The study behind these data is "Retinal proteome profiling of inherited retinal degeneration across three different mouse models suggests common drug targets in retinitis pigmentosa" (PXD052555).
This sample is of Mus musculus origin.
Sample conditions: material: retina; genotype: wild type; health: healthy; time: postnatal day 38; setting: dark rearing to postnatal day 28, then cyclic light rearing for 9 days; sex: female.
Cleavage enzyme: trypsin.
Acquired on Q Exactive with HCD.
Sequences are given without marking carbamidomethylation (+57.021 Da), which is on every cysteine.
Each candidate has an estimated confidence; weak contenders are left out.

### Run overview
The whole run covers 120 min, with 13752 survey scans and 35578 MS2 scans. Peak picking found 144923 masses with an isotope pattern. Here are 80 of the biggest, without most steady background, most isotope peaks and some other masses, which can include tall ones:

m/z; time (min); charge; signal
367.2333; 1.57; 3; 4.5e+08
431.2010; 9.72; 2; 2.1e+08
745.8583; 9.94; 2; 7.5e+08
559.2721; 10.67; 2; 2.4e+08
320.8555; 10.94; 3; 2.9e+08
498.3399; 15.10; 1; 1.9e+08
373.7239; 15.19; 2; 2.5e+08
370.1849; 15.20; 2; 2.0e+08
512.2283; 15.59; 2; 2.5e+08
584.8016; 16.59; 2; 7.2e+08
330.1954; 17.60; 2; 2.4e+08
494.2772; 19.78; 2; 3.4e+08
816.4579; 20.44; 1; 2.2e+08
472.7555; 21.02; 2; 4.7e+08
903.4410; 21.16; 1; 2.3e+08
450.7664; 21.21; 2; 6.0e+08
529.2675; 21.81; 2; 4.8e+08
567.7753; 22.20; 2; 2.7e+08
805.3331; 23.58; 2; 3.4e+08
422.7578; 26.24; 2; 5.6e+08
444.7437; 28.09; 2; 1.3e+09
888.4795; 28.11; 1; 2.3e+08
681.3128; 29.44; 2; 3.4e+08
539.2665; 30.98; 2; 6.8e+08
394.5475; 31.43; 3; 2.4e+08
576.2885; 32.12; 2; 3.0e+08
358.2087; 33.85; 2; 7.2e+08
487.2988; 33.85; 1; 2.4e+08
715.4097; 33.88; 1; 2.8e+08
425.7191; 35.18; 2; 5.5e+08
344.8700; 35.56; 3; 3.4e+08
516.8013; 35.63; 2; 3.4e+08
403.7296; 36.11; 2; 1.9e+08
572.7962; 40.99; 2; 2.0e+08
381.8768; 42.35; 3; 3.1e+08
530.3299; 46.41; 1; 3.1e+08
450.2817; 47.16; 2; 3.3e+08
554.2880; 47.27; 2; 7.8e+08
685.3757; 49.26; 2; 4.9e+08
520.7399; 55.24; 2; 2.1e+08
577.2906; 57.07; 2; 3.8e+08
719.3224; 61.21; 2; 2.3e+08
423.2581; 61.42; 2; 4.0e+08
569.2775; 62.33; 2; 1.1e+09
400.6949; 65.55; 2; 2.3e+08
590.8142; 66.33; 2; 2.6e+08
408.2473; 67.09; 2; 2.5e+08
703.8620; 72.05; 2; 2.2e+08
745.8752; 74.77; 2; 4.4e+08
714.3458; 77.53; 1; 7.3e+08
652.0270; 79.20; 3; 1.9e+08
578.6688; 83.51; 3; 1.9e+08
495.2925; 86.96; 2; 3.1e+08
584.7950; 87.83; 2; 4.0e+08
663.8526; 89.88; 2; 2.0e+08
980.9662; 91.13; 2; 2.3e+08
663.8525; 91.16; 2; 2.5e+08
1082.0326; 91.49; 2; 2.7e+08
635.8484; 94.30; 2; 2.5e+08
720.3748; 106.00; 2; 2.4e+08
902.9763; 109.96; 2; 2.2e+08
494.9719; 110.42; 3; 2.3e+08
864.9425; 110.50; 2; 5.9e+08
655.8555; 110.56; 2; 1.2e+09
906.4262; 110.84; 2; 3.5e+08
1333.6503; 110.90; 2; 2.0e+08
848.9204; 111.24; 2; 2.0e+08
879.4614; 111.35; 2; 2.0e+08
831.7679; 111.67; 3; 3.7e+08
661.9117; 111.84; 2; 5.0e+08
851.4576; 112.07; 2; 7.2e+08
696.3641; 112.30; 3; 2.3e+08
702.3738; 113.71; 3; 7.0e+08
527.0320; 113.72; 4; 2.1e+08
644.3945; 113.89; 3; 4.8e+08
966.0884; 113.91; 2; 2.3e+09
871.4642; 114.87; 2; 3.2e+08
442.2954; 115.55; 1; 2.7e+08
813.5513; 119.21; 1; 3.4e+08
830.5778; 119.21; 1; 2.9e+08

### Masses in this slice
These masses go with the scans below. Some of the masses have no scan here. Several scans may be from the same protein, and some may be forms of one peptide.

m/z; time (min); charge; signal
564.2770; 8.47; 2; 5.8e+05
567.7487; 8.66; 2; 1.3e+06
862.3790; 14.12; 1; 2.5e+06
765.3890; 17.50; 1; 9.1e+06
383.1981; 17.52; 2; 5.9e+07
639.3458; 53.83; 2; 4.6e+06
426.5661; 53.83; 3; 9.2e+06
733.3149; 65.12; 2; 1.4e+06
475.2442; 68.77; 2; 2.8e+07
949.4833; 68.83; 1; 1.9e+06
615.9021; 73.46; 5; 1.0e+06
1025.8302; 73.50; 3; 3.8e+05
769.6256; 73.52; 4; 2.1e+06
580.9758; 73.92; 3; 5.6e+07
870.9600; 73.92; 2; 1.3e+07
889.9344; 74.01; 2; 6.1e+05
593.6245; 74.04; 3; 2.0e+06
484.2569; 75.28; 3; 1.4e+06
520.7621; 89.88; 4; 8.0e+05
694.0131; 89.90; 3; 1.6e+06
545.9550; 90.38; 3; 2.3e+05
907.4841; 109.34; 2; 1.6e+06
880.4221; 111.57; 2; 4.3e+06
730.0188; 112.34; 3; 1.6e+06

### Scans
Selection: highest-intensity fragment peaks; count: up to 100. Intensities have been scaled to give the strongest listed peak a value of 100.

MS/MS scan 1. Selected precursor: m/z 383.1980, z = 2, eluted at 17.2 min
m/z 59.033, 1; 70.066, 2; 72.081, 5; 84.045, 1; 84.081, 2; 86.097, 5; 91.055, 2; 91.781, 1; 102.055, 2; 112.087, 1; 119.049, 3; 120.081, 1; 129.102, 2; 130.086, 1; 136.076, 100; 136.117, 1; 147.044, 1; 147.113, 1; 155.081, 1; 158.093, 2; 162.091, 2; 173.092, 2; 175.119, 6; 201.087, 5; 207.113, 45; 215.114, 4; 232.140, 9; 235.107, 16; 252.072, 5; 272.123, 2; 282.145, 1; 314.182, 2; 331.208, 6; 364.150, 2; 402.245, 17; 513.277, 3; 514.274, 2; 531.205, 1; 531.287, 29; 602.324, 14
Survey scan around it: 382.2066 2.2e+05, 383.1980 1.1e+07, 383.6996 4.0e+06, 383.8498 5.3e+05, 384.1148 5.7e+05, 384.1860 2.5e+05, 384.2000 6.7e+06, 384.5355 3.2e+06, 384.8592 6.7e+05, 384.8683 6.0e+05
Explained peaks: 72.081 (immonium V); 84.045 (immonium E-H2O); 102.055 (immonium E); 112.087 (immonium R-NH3); 136.076 (immonium Y); 158.093 (y1-NH3); 173.092 (internal AE-CO); 175.119 (y1); 201.087 (internal AE); 207.113 (a2); 215.114 (y2-NH3); 232.140 (y2); 235.107 (b2); 272.123 (internal AEA); 314.182 (y3-NH3); 331.208 (y3); 364.150 (b3); 402.245 (y4); 513.277 (y5-H2O); 531.287 (y5); 602.324 (y6)
Proposed sequence: YAEAVGR
Posterior probability: 0.99

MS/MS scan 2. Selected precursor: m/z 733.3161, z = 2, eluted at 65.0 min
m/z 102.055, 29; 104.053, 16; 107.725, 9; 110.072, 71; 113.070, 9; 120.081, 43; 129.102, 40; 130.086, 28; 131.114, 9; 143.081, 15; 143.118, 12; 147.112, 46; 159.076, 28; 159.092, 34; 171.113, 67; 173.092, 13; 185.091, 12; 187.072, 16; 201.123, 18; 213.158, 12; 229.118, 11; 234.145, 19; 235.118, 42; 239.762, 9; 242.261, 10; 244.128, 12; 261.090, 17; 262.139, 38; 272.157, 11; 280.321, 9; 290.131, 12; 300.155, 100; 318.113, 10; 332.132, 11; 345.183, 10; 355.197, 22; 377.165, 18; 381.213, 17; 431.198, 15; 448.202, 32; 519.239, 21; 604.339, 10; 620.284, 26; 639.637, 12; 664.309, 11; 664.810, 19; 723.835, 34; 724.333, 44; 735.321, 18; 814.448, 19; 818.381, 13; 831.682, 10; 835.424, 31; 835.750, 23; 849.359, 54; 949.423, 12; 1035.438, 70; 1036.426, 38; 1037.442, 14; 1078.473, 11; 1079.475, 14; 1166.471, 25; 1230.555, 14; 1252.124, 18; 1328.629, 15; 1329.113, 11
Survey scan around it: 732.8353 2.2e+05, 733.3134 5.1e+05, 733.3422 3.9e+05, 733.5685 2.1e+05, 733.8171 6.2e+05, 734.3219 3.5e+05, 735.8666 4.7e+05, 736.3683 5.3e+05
Explained peaks: 102.055 (immonium E); 104.053 (immonium M); 129.102 (y1-H2O); 130.086 (y1-NH3); 143.081 (internal AA); 143.118 (a2); 147.112 (y1); 159.076 (internal GE-CO); 159.092 (immonium W); 171.113 (b2); 173.092 (internal TA); 187.072 (internal GE); 244.128 (y2-H2O); 261.090 (internal EM); 262.139 (y2); 272.157 (a3); 300.155 (b3); 318.113 (internal GEM); 377.165 (y3); 431.198 (b4); 448.202 (y4); 519.239 (y5); 620.284 (y6); 735.321 (y7); 849.359 (y8); 1035.438 (y9); 1166.471 (y10)
Proposed sequence: LGEMWNN(+0.98)TAADDK
Posterior probability: 0.90
Could also be: LGEMWN(+0.98)NTAADDK (0.05)

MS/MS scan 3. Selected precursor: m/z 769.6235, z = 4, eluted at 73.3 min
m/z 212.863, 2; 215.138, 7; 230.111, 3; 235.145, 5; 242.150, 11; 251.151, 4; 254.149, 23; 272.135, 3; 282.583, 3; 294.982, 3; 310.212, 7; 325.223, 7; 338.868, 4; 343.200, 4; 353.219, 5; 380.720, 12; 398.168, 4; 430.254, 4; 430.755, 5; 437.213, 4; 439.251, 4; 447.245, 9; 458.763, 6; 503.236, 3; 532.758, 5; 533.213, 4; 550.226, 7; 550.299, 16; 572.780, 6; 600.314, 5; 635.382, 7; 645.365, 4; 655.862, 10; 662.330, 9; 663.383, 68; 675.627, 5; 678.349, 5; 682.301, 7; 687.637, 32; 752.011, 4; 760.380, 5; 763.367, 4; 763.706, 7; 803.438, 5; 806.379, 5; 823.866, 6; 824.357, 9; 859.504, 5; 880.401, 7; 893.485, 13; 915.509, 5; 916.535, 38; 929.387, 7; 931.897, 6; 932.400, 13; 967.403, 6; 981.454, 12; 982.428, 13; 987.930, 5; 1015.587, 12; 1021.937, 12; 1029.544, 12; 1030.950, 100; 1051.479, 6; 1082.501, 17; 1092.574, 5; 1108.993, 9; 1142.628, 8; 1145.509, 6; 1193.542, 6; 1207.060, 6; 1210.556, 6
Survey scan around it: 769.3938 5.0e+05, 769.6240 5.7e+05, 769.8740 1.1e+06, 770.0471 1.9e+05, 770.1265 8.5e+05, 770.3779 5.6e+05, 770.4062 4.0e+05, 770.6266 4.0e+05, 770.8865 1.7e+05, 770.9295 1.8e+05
Explained peaks: 230.111 (internal TQ); 251.151 (b2); 254.149 (internal PVG); 310.212 (internal LPV); 353.219 (internal PVGV); 380.720 (b7++); 430.254 (b8++); 437.213 (b4); 458.763 (b9++); 533.213 (y5-NH3); 550.226 (y5); 550.299 (b5); 645.365 (b6-H2O); 663.383 (b6); 687.637 (y18+++); 823.866 (y14++); 859.504 (b8); 916.535 (b9); 931.897 (y16++); 932.400 (y16++ isotope); 982.428 (y17++); 1015.587 (b10); 1021.937 (y18-H2O++); 1030.950 (y18++); 1108.993 (y20++); 1207.060 (y22++)
Proposed sequence: HLEGLLPVGVPTTDTQRTEDTQHCGEGK
Posterior probability: 0.90

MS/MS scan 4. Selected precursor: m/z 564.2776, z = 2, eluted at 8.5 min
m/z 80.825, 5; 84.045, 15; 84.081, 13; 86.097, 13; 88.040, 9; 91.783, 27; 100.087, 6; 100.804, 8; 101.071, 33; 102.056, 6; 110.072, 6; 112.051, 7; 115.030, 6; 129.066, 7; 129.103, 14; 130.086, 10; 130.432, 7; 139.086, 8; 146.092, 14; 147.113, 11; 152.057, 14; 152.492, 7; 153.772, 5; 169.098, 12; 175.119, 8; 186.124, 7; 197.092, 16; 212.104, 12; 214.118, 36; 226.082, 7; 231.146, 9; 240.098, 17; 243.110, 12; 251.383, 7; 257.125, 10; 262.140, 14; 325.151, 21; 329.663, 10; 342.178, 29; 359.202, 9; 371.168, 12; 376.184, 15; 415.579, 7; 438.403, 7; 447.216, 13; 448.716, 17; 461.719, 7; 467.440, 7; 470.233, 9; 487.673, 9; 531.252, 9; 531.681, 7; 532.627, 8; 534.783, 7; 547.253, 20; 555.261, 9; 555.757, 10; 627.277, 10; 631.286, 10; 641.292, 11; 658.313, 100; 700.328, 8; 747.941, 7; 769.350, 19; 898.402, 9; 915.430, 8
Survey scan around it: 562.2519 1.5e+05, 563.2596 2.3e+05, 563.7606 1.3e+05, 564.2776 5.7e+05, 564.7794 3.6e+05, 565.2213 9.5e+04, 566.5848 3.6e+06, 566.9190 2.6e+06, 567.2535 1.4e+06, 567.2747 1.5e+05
Explained peaks: 84.045 (immonium Q-NH3); 84.081 (immonium K-NH3); 88.040 (immonium D); 101.071 (immonium Q); 129.103 (y1-H2O); 130.086 (y1-NH3); 147.113 (y1); 186.124 (a2); 197.092 (b2-NH3); 212.104 (internal PN); 214.118 (b2); 243.110 (internal NQ); 257.125 (internal QQ); 262.140 (y2); 325.151 (b3-NH3); 329.663 (y6++); 342.178 (b3); 371.168 (internal NQQ); 376.184 (y3); 447.216 (y4); 448.716 (y8-H2O++); 470.233 (b4); 555.261 (precursor-H2O++); 555.757 (precursor-NH3++); 641.292 (y6-NH3); 658.313 (y6); 769.350 (y7-NH3)
Proposed sequence: VNQQPNANDK
Posterior probability: 0.99

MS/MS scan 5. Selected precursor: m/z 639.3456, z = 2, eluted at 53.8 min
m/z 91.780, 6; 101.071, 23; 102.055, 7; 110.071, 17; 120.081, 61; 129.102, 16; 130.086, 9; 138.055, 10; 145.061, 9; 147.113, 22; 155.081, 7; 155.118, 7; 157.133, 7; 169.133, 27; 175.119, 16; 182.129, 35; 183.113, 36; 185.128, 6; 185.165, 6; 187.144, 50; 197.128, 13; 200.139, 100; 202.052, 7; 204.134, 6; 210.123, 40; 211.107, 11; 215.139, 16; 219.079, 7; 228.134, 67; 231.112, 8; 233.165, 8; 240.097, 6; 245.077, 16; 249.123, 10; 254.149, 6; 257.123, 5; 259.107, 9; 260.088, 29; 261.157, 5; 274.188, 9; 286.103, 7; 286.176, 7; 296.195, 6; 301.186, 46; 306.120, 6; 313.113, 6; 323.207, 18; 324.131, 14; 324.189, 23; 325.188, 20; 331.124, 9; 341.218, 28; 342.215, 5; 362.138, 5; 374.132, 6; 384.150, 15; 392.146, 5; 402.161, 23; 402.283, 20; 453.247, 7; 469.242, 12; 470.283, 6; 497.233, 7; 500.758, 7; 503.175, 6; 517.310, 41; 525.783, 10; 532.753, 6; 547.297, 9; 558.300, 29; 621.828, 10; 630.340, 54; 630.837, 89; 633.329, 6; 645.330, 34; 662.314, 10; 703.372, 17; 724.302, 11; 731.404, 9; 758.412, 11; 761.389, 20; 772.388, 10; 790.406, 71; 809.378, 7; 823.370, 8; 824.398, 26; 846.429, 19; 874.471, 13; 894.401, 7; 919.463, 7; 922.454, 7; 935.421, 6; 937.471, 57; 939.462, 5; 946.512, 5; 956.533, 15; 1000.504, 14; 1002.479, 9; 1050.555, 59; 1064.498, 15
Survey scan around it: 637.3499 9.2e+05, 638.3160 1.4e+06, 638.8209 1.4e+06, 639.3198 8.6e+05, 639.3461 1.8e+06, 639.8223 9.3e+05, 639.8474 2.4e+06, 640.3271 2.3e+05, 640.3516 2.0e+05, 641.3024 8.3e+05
Explained peaks: 101.071 (a1); 120.081 (immonium F); 129.102 (y1-H2O); 130.086 (y1-NH3); 147.113 (y1); 200.139 (a2); 210.123 (b2-H2O); 211.107 (b2-NH3); 228.134 (b2); 323.207 (b3-H2O); 324.189 (b3-NH3); 341.218 (b3); 402.283 (y3); 469.242 (y8++); 517.310 (y4); 525.783 (y9++); 630.340 (precursor-H2O++); 630.837 (precursor-NH3++); 703.372 (y6); 761.389 (b7); 772.388 (y7-H2O); 790.406 (y7); 919.463 (y8-H2O); 937.471 (y8); 1050.555 (y9)
Proposed sequence: QVLFSADDRVK
Posterior probability: 0.99

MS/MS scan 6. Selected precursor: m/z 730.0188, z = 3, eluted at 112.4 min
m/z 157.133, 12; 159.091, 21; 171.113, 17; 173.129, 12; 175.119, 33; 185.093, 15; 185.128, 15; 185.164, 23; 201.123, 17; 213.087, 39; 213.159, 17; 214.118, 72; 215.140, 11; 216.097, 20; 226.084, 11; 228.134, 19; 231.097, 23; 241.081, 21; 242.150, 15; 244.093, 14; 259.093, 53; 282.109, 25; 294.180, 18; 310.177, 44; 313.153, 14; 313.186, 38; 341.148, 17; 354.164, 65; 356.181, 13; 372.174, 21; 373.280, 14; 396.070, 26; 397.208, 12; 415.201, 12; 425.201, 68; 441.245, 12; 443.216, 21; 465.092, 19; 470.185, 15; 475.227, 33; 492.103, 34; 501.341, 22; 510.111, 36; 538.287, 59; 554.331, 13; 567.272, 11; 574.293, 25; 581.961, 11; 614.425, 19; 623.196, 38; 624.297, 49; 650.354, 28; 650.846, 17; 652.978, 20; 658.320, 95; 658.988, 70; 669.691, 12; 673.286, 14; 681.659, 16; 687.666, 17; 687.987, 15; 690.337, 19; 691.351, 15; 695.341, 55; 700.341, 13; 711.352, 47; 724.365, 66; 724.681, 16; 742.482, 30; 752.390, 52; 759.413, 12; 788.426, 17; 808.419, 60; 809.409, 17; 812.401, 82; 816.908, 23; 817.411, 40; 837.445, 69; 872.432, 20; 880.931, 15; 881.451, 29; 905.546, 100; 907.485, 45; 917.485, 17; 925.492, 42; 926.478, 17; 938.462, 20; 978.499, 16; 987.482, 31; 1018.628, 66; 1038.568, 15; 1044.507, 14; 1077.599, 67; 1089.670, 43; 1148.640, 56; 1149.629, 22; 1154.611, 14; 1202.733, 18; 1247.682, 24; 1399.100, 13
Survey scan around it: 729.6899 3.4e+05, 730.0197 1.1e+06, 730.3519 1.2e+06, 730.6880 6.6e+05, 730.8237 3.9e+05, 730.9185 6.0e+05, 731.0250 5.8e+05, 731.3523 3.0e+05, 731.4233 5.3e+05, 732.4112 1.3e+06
Explained peaks: 175.119 (y1); 216.097 (b3); 313.153 (b4); 356.181 (y6++); 475.227 (y4); 574.293 (y5); 658.320 (y17+++); 711.352 (y6); 752.390 (y13++); 812.401 (y7); 816.908 (y14++); 817.411 (y14++ isotope); 872.432 (y15-NH3++); 880.931 (y15++); 907.485 (y8-H2O); 925.492 (y8); 938.462 (y16++); 1038.568 (y9)
Proposed sequence: AGSPDQEGFFNLLTHVQGDR
Posterior probability: 0.99

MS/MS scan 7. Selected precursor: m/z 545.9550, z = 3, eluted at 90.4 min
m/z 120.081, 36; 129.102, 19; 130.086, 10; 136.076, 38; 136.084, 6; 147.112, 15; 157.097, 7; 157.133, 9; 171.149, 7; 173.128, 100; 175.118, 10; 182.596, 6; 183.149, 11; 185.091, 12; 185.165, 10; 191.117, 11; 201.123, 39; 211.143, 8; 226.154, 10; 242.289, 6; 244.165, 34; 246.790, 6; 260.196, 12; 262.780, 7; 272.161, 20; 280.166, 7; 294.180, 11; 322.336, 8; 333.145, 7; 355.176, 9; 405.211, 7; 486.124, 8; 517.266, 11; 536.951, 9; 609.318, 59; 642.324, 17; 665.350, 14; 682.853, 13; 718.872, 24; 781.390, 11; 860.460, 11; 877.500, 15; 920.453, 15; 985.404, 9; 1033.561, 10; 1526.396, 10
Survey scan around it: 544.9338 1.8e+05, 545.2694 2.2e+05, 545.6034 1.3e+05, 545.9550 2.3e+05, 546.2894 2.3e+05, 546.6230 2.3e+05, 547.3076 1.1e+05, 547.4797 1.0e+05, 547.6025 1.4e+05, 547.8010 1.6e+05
Explained peaks: no ion series assigned
Proposed sequence: no reliable match

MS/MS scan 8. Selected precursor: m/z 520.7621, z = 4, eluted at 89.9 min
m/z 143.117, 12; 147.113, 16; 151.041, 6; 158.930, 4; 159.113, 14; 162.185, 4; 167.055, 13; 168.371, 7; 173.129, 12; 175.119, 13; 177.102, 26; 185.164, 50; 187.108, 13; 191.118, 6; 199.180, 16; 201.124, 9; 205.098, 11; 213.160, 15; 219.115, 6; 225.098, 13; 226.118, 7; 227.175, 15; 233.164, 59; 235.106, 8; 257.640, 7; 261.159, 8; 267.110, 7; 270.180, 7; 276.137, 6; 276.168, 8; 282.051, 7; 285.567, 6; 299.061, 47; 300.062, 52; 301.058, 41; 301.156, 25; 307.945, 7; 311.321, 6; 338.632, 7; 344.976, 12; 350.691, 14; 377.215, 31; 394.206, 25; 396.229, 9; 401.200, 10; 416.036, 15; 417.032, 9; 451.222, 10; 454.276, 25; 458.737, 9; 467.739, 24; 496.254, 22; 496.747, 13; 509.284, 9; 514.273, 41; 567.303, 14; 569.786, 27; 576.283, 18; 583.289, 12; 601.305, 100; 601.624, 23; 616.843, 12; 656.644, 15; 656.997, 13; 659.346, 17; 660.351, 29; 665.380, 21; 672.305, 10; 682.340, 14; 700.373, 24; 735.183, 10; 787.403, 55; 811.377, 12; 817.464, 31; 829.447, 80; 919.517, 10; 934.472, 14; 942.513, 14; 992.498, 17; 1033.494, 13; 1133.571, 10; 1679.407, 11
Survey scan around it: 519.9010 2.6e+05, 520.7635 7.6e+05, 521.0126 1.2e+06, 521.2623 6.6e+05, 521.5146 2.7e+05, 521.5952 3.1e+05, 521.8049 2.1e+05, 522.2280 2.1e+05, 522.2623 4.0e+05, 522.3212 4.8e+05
Explained peaks: 175.119 (y1); 233.164 (a2); 257.640 (y4++); 261.159 (b2); 276.168 (y2); 301.156 (y5++); 350.691 (y6++); 377.215 (y3); 394.206 (y7++); 458.737 (y8-H2O++); 467.739 (y8++); 496.254 (y9++); 514.273 (y4); 569.786 (y10++); 583.289 (y5-H2O); 601.305 (y5); 700.373 (y6); 787.403 (y7); 811.377 (b7-H2O); 934.472 (y8)
Proposed sequence: LFQEHSSIFGFSVSHTTR
Posterior probability: 0.99

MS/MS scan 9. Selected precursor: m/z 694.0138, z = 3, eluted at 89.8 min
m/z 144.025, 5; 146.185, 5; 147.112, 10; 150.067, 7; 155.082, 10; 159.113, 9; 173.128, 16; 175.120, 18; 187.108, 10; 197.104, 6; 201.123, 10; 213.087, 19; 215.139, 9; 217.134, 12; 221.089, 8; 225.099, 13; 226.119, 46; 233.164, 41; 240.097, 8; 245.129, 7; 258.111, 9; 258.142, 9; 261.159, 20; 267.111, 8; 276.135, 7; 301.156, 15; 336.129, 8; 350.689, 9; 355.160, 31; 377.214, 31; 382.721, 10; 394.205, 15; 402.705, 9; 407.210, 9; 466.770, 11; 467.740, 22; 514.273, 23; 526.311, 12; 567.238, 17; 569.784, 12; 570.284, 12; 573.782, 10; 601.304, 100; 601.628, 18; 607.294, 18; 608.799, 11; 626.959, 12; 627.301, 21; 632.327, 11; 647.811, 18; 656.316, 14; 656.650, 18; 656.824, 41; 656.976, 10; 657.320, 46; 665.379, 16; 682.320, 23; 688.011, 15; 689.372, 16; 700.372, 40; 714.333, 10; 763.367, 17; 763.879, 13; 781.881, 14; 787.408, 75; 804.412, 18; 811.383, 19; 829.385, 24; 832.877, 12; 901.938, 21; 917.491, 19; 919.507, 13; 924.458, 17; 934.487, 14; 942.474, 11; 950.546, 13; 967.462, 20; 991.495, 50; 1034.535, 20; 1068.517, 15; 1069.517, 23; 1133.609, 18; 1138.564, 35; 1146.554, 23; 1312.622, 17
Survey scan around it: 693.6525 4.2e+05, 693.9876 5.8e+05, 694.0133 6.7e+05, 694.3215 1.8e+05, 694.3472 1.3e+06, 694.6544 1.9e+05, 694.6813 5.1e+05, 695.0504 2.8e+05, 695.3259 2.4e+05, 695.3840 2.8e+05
The same neutral mass as scan 8, in a different charge state and at about the same time. Shared peaks include that scan's y5, y5++, y6, y6++, y7, y7++, y8++ and y10++.
Explained peaks: 159.113 (internal SV-CO); 173.128 (internal SI-CO); 175.120 (y1); 187.108 (internal SV); 197.104 (internal HS-CO); 201.123 (internal SI); 225.099 (internal HS); 233.164 (a2); 240.097 (internal QE-H2O); 258.111 (internal QE); 261.159 (b2); 276.135 (internal FQ); 301.156 (y5++); 350.689 (y6++); 377.214 (y3); 394.205 (y7++); 467.740 (y8++); 514.273 (y4); 569.784 (y10++); 570.284 (y10++ isotope); 573.782 (b10++); 601.304 (y5); 607.294 (y16+++); 656.316 (y17+++); 656.650 (y17+++ isotope); 682.320 (b12-NH3++); 688.011 (precursor-H2O+++); 700.372 (y6); 781.881 (y14++); 787.408 (y7); 811.383 (b7-H2O); 829.385 (b7); 901.938 (y16-NH3++); 924.458 (b8-H2O); 942.474 (b8); 991.495 (y9); 1138.564 (y10); 1146.554 (b10)
Proposed sequence: LFQEHSSIFGFSVSHTTR
Posterior probability: 0.99

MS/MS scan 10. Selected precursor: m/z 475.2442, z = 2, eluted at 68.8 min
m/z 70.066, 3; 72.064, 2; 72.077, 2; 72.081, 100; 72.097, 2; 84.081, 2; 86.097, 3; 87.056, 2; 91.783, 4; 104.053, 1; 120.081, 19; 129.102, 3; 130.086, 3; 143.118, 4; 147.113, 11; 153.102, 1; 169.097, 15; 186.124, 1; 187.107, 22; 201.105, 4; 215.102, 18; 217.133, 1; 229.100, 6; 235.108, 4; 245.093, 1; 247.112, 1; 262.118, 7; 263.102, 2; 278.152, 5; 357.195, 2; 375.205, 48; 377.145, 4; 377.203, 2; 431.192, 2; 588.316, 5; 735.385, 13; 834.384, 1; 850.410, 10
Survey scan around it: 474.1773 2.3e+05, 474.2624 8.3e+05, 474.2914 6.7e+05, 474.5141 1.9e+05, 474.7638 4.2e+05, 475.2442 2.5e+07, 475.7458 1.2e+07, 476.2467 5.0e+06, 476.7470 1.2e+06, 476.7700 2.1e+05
Explained peaks: 70.066 (immonium P); 72.081 (immonium V); 84.081 (immonium K-NH3); 87.056 (immonium N); 104.053 (immonium M); 120.081 (immonium F); 129.102 (y1-H2O); 130.086 (y1-NH3); 147.113 (y1); 187.107 (a2); 201.105 (internal PM-CO); 215.102 (b2); 229.100 (internal PM); 235.108 (internal DF-CO); 262.118 (internal FN); 263.102 (internal DF); 278.152 (y2); 357.195 (y3-H2O); 375.205 (y3); 377.145 (internal DFN); 588.316 (y5); 735.385 (y6); 850.410 (y7)
Proposed sequence: VDFNVPMK
Posterior probability: 0.99

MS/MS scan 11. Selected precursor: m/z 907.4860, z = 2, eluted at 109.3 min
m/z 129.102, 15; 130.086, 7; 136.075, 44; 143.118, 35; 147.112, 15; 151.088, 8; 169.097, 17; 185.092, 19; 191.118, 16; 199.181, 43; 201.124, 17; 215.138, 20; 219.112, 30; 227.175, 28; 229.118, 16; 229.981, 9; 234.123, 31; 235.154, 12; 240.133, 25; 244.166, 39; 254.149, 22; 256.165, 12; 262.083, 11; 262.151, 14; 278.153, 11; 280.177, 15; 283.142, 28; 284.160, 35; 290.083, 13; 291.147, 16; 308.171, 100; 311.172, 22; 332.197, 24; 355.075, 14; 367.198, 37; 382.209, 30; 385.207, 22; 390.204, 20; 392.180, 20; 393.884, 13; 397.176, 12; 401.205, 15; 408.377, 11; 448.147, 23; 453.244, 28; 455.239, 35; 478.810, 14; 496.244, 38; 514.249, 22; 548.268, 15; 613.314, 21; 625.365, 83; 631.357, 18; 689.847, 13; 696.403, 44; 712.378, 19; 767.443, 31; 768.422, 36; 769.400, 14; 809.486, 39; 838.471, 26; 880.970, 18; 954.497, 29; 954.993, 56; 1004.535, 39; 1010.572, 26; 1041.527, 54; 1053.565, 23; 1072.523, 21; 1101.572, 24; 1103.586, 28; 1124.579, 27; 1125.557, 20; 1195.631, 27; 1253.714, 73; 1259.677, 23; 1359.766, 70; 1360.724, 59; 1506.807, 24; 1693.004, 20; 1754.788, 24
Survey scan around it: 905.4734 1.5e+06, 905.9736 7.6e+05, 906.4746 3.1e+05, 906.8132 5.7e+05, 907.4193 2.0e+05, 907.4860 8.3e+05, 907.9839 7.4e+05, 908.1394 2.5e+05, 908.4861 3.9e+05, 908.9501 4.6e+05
Explained peaks: 129.102 (y1-H2O); 130.086 (y1-NH3); 147.112 (y1); 215.138 (b2); 244.166 (y2); 254.149 (b3-H2O); 401.205 (b4); 625.365 (y6); 696.403 (y7); 809.486 (y8); 1253.714 (y12)
Proposed sequence: ITGECPFSLLAPGQVPK
Posterior probability: 0.90

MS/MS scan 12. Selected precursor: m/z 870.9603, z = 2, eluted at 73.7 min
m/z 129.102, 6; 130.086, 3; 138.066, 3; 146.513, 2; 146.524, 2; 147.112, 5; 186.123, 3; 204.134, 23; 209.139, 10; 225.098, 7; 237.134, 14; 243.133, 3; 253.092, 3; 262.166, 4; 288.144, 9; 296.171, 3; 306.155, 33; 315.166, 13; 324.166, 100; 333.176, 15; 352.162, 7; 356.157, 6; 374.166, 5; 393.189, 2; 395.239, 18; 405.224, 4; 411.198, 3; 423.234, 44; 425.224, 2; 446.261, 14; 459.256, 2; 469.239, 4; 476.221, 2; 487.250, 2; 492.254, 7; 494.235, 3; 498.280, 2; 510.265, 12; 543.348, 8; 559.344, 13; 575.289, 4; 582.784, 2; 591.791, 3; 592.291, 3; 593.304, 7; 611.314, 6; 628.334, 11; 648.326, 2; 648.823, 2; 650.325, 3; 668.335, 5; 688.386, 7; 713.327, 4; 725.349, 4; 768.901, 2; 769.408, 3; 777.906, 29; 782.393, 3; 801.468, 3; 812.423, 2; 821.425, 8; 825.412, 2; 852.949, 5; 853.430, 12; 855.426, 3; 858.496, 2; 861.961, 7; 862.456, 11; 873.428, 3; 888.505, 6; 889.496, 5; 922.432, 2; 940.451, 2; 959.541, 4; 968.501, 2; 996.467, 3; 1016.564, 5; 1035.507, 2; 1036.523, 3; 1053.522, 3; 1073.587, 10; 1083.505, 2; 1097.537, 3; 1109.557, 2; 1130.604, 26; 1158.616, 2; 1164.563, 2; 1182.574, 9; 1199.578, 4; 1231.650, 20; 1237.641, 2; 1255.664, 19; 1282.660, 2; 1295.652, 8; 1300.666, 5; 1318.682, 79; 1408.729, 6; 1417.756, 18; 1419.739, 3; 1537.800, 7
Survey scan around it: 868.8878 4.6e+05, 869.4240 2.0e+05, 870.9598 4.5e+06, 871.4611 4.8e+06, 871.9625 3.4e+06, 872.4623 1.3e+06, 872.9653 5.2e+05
Explained peaks: 129.102 (y1-H2O); 130.086 (y1-NH3); 147.112 (y1); 186.123 (y2-H2O); 204.134 (y2); 209.139 (internal HV-CO); 225.098 (internal SH); 237.134 (internal HV); 243.133 (internal LE); 296.171 (a3); 306.155 (b3-H2O); 315.166 (y3-H2O); 324.166 (b3); 333.176 (y3); 395.239 (a4); 405.224 (b4-H2O); 411.198 (internal SHVS); 423.234 (b4); 446.261 (y4); 492.254 (b5-H2O); 510.265 (b5); 559.344 (y5); 582.784 (b13-H2O++); 591.791 (b13++); 592.291 (b13++ isotope); 593.304 (b6-H2O); 611.314 (b6); 648.326 (b14++); 648.823 (b14++ isotope); 650.325 (b7-H2O); 668.335 (b7); 688.386 (y6); 725.349 (b8); 768.901 (y16-H2O++); 769.408 (y16-H2O++ isotope); 777.906 (y16++); 801.468 (y7); 812.423 (y17-H2O++); 821.425 (y17++); 861.961 (precursor-H2O++); 862.456 (precursor-NH3++); 888.505 (y8); 922.432 (b11-H2O); 940.451 (b11); 959.541 (y9); 1016.564 (y10); 1035.507 (b12-H2O); 1053.522 (b12); 1073.587 (y11); 1130.604 (y12); 1164.563 (b13-H2O); 1182.574 (b13); 1231.650 (y13); 1295.652 (b14); 1300.666 (y14-H2O); 1318.682 (y14); 1408.729 (b15); 1417.756 (y15); 1537.800 (b16)
Proposed sequence: VSHVSTGGGASLELLEGK
Posterior probability: 0.99
Apparently also in the isolation window: SAASGIPYHSEVPVSLK/2 at m/z 871.46, with 374.166 (b5); 487.250 (b6); 543.348 (y5); 858.496 (y8); 1158.616 (y10); 1255.664 (y11)

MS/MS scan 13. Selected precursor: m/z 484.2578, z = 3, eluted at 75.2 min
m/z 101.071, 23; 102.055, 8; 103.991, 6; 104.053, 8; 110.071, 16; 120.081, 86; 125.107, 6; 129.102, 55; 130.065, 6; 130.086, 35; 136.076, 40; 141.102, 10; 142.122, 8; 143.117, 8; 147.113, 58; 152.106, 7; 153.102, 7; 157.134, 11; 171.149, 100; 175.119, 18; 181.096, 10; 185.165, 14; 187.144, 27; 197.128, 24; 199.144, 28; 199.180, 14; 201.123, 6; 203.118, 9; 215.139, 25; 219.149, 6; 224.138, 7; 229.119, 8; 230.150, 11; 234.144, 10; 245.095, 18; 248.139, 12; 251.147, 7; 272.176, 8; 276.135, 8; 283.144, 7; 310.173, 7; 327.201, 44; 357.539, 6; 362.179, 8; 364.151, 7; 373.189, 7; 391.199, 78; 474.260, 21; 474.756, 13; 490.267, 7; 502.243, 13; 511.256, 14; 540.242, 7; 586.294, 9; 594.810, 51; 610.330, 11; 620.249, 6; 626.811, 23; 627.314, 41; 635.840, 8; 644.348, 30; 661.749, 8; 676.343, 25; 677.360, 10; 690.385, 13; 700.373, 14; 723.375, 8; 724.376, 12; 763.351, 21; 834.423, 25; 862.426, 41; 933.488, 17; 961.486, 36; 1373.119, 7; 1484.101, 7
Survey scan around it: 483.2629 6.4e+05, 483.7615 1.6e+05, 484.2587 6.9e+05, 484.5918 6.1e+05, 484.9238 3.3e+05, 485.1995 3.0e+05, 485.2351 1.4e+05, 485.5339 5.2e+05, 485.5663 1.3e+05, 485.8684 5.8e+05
Explained peaks: 104.053 (immonium M); 120.081 (immonium F); 129.102 (y1-H2O); 130.086 (y1-NH3); 147.113 (y1); 171.149 (a2); 199.144 (b2); 230.150 (y2-CH4SO); 276.135 (y2-H2O); 327.201 (y3-CH4SO); 373.189 (y3-H2O); 391.199 (y3); 490.267 (y4); 502.243 (internal MRVD); 594.810 (y10-CH4SO++); 626.811 (y10++); 644.348 (y11-CH4SO++); 676.343 (y11++); 700.373 (b6); 933.488 (a8); 961.486 (b8)
Proposed sequence: VVMRVDFNVPM(+15.99)K
Posterior probability: 0.98

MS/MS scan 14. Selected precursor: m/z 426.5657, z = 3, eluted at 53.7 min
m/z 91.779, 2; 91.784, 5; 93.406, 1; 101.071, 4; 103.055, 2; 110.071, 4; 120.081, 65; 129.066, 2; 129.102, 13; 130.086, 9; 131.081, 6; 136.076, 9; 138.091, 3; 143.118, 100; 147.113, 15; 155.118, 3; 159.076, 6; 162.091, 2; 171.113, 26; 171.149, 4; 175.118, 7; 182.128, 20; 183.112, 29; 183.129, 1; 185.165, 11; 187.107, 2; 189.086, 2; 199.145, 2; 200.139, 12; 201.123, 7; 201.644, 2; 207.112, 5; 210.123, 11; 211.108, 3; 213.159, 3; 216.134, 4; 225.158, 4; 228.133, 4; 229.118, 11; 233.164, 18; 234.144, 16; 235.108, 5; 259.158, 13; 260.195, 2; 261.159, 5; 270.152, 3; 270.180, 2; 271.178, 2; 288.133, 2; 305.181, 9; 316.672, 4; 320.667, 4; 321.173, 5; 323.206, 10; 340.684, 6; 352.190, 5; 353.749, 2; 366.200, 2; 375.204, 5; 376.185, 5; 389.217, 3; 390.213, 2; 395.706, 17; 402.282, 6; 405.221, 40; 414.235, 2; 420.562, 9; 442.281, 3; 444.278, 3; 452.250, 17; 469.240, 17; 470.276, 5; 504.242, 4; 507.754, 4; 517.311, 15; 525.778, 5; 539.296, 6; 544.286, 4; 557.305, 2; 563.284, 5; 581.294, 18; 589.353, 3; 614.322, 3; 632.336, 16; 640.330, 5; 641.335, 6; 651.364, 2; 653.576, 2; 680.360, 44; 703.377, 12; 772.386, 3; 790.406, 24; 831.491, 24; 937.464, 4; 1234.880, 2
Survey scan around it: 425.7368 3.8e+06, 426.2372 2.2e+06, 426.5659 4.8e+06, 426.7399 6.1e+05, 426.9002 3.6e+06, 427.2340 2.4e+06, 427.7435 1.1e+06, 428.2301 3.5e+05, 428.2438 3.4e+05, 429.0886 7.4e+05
Same neutral mass as scan 5, at another charge and at about the same time. The peaks in common include that scan's b2, y1, y3, y4, y6, y7, y8++ and y9++.
Explained peaks: 101.071 (a1); 120.081 (immonium F); 129.102 (y1-H2O); 130.086 (y1-NH3); 147.113 (y1); 200.139 (a2); 201.644 (y3++); 210.123 (b2-H2O); 211.108 (b2-NH3); 228.133 (b2); 259.158 (y4++); 316.672 (y5++); 323.206 (b3-H2O); 352.190 (y6++); 395.706 (y7++); 402.282 (y3); 420.562 (precursor-H2O+++); 469.240 (y8++); 470.276 (b4-H2O); 507.754 (b9-H2O++); 517.311 (y4); 525.778 (y9++); 557.305 (b5-H2O); 614.322 (y5-H2O); 632.336 (y5); 703.377 (y6); 790.406 (y7)
Proposed sequence: QVLFSADDRVK
Posterior probability: 0.99

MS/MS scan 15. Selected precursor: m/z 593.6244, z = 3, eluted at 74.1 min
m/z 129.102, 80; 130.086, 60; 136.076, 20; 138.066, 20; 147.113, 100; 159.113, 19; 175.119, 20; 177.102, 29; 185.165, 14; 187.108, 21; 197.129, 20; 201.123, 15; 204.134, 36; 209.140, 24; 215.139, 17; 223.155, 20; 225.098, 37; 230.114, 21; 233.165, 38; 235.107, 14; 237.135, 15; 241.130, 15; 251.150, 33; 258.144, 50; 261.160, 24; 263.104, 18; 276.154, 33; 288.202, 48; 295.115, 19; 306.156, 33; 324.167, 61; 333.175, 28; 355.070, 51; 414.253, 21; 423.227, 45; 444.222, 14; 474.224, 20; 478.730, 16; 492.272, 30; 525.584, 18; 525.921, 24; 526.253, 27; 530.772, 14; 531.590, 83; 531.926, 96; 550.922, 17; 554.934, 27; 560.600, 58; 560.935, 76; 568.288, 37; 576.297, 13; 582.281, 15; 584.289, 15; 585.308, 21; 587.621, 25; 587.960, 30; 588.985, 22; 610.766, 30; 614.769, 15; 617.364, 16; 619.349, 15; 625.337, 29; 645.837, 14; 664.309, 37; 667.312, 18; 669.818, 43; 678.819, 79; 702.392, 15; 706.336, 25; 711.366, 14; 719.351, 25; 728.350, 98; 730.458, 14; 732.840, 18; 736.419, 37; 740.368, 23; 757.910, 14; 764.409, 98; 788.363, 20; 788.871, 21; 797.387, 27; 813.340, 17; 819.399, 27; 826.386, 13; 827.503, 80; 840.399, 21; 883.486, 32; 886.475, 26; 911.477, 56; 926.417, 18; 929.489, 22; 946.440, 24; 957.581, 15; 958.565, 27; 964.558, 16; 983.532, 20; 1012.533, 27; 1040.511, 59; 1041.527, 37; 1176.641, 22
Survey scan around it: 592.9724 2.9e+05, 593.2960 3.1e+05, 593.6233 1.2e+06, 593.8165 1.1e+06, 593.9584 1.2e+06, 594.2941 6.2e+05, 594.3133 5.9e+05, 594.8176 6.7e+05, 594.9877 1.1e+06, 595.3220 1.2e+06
Against scan 12, the neutral mass is about 37.95 Da heavier. Shared peaks include that scan's b3, y1, y2 and y3. Shifted by that mass, divided by the ion's charge: scan 12's b13++ to 610.766, b14++ to 667.312, y17++ to 840.399.
Explained peaks: 129.102 (y1-H2O); 130.086 (y1-NH3); 147.113 (y1); 159.113 (a2); 187.108 (b2); 204.134 (y2); 306.156 (b6++); 324.167 (b3); 333.175 (y3); 531.590 (y16+++); 531.926 (y16+++ isotope); 560.600 (y17+++); 560.935 (y17+++ isotope); 587.621 (precursor-H2O+++); 587.960 (precursor-NH3+++); 610.766 (b13++); 667.312 (b14++); 669.818 (y14-H2O++); 678.819 (y14++); 719.351 (y15-H2O++); 728.350 (y15++); 788.363 (b16++); 788.871 (b16++ isotope); 840.399 (y17++)
Proposed sequence: VSHVSTGGGASLELLEGK with a calcium ion in place of two protons (+37.947 Da); the site is not settled
Posterior probability: 0.90

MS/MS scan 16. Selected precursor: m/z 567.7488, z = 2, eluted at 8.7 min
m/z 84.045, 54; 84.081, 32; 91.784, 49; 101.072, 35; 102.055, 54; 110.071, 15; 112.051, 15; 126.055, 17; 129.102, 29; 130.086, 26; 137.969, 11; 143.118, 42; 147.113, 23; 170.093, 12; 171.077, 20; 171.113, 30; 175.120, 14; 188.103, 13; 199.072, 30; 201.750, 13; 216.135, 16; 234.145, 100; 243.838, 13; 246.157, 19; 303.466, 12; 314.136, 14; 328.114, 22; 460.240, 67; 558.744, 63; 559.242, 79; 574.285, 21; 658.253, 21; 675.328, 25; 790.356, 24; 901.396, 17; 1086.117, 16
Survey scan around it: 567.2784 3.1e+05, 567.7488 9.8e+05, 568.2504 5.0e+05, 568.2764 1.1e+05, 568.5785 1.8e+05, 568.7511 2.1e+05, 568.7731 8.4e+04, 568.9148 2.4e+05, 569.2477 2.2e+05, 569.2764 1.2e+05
Explained peaks: 84.045 (immonium E-H2O); 84.081 (immonium K-NH3); 101.072 (a1); 102.055 (immonium E); 129.102 (y1-H2O); 130.086 (y1-NH3); 147.113 (y1); 188.103 (a2); 199.072 (b2-NH3); 216.135 (y2-H2O); 234.145 (y2); 314.136 (internal PES); 328.114 (b3-NH3); 460.240 (y4); 558.744 (precursor-H2O++); 559.242 (precursor-H2O++ isotope); 574.285 (y5); 675.328 (y6); 790.356 (y7); 901.396 (y8-H2O)
Proposed sequence: QSEDTNPESK
Posterior probability: 0.99

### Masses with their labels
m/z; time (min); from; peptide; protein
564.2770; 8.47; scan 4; VNQQPNANDK; Usp14
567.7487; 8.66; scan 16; QSEDTNPESK; Luc7l3
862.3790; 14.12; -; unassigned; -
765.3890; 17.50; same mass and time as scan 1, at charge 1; YAEAVGR; Pgk1
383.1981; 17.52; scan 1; YAEAVGR; Pgk1
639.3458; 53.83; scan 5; QVLFSADDRVK; Aldoc
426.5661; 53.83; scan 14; QVLFSADDRVK; Aldoc
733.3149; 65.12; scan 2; LGEMWNN(+0.98)TAADDK (site uncertain); Hmgb1
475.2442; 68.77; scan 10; VDFNVPMK; Pgk1 (or a close relative)
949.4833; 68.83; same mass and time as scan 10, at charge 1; VDFNVPMK; Pgk1 (or a close relative)
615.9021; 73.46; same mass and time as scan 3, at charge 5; HLEGLLPVGVPTTDTQRTEDTQHCGEGK; Slc38a3
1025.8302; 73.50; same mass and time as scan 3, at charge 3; HLEGLLPVGVPTTDTQRTEDTQHCGEGK; Slc38a3
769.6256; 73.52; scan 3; HLEGLLPVGVPTTDTQRTEDTQHCGEGK; Slc38a3
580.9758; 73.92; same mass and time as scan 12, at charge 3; VSHVSTGGGASLELLEGK; Pgk1 (or a close relative)
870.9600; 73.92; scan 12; VSHVSTGGGASLELLEGK; Pgk1 (or a close relative)
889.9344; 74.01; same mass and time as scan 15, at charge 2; VSHVSTGGGASLELLEGK + a calcium ion in place of two protons (+37.947 Da) (site open); Pgk1 (or a close relative)
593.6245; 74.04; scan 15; VSHVSTGGGASLELLEGK plus a calcium ion in place of two protons (+37.947 Da), site not determined; Pgk1 (or a close relative)
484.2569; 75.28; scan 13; VVMRVDFNVPM(+15.99)K; Pgk1
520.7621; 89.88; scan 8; LFQEHSSIFGFSVSHTTR; Guk1
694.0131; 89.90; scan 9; LFQEHSSIFGFSVSHTTR; Guk1
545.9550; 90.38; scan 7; unassigned; -
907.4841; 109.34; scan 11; ITGECPFSLLAPGQVPK; Gucy1a1
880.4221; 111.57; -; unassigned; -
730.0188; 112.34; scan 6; AGSPDQEGFFNLLTHVQGDR; Pcp2

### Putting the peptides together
- Scans 1, 10, 12, 13 and 15: 4 peptides of Phosphoglycerate kinase 1 (Pgk1, P09411). These scans cover residues 19-30, 324-330 and 389-406 of its 417 residues. 2 of the peptides could also come from a close relative.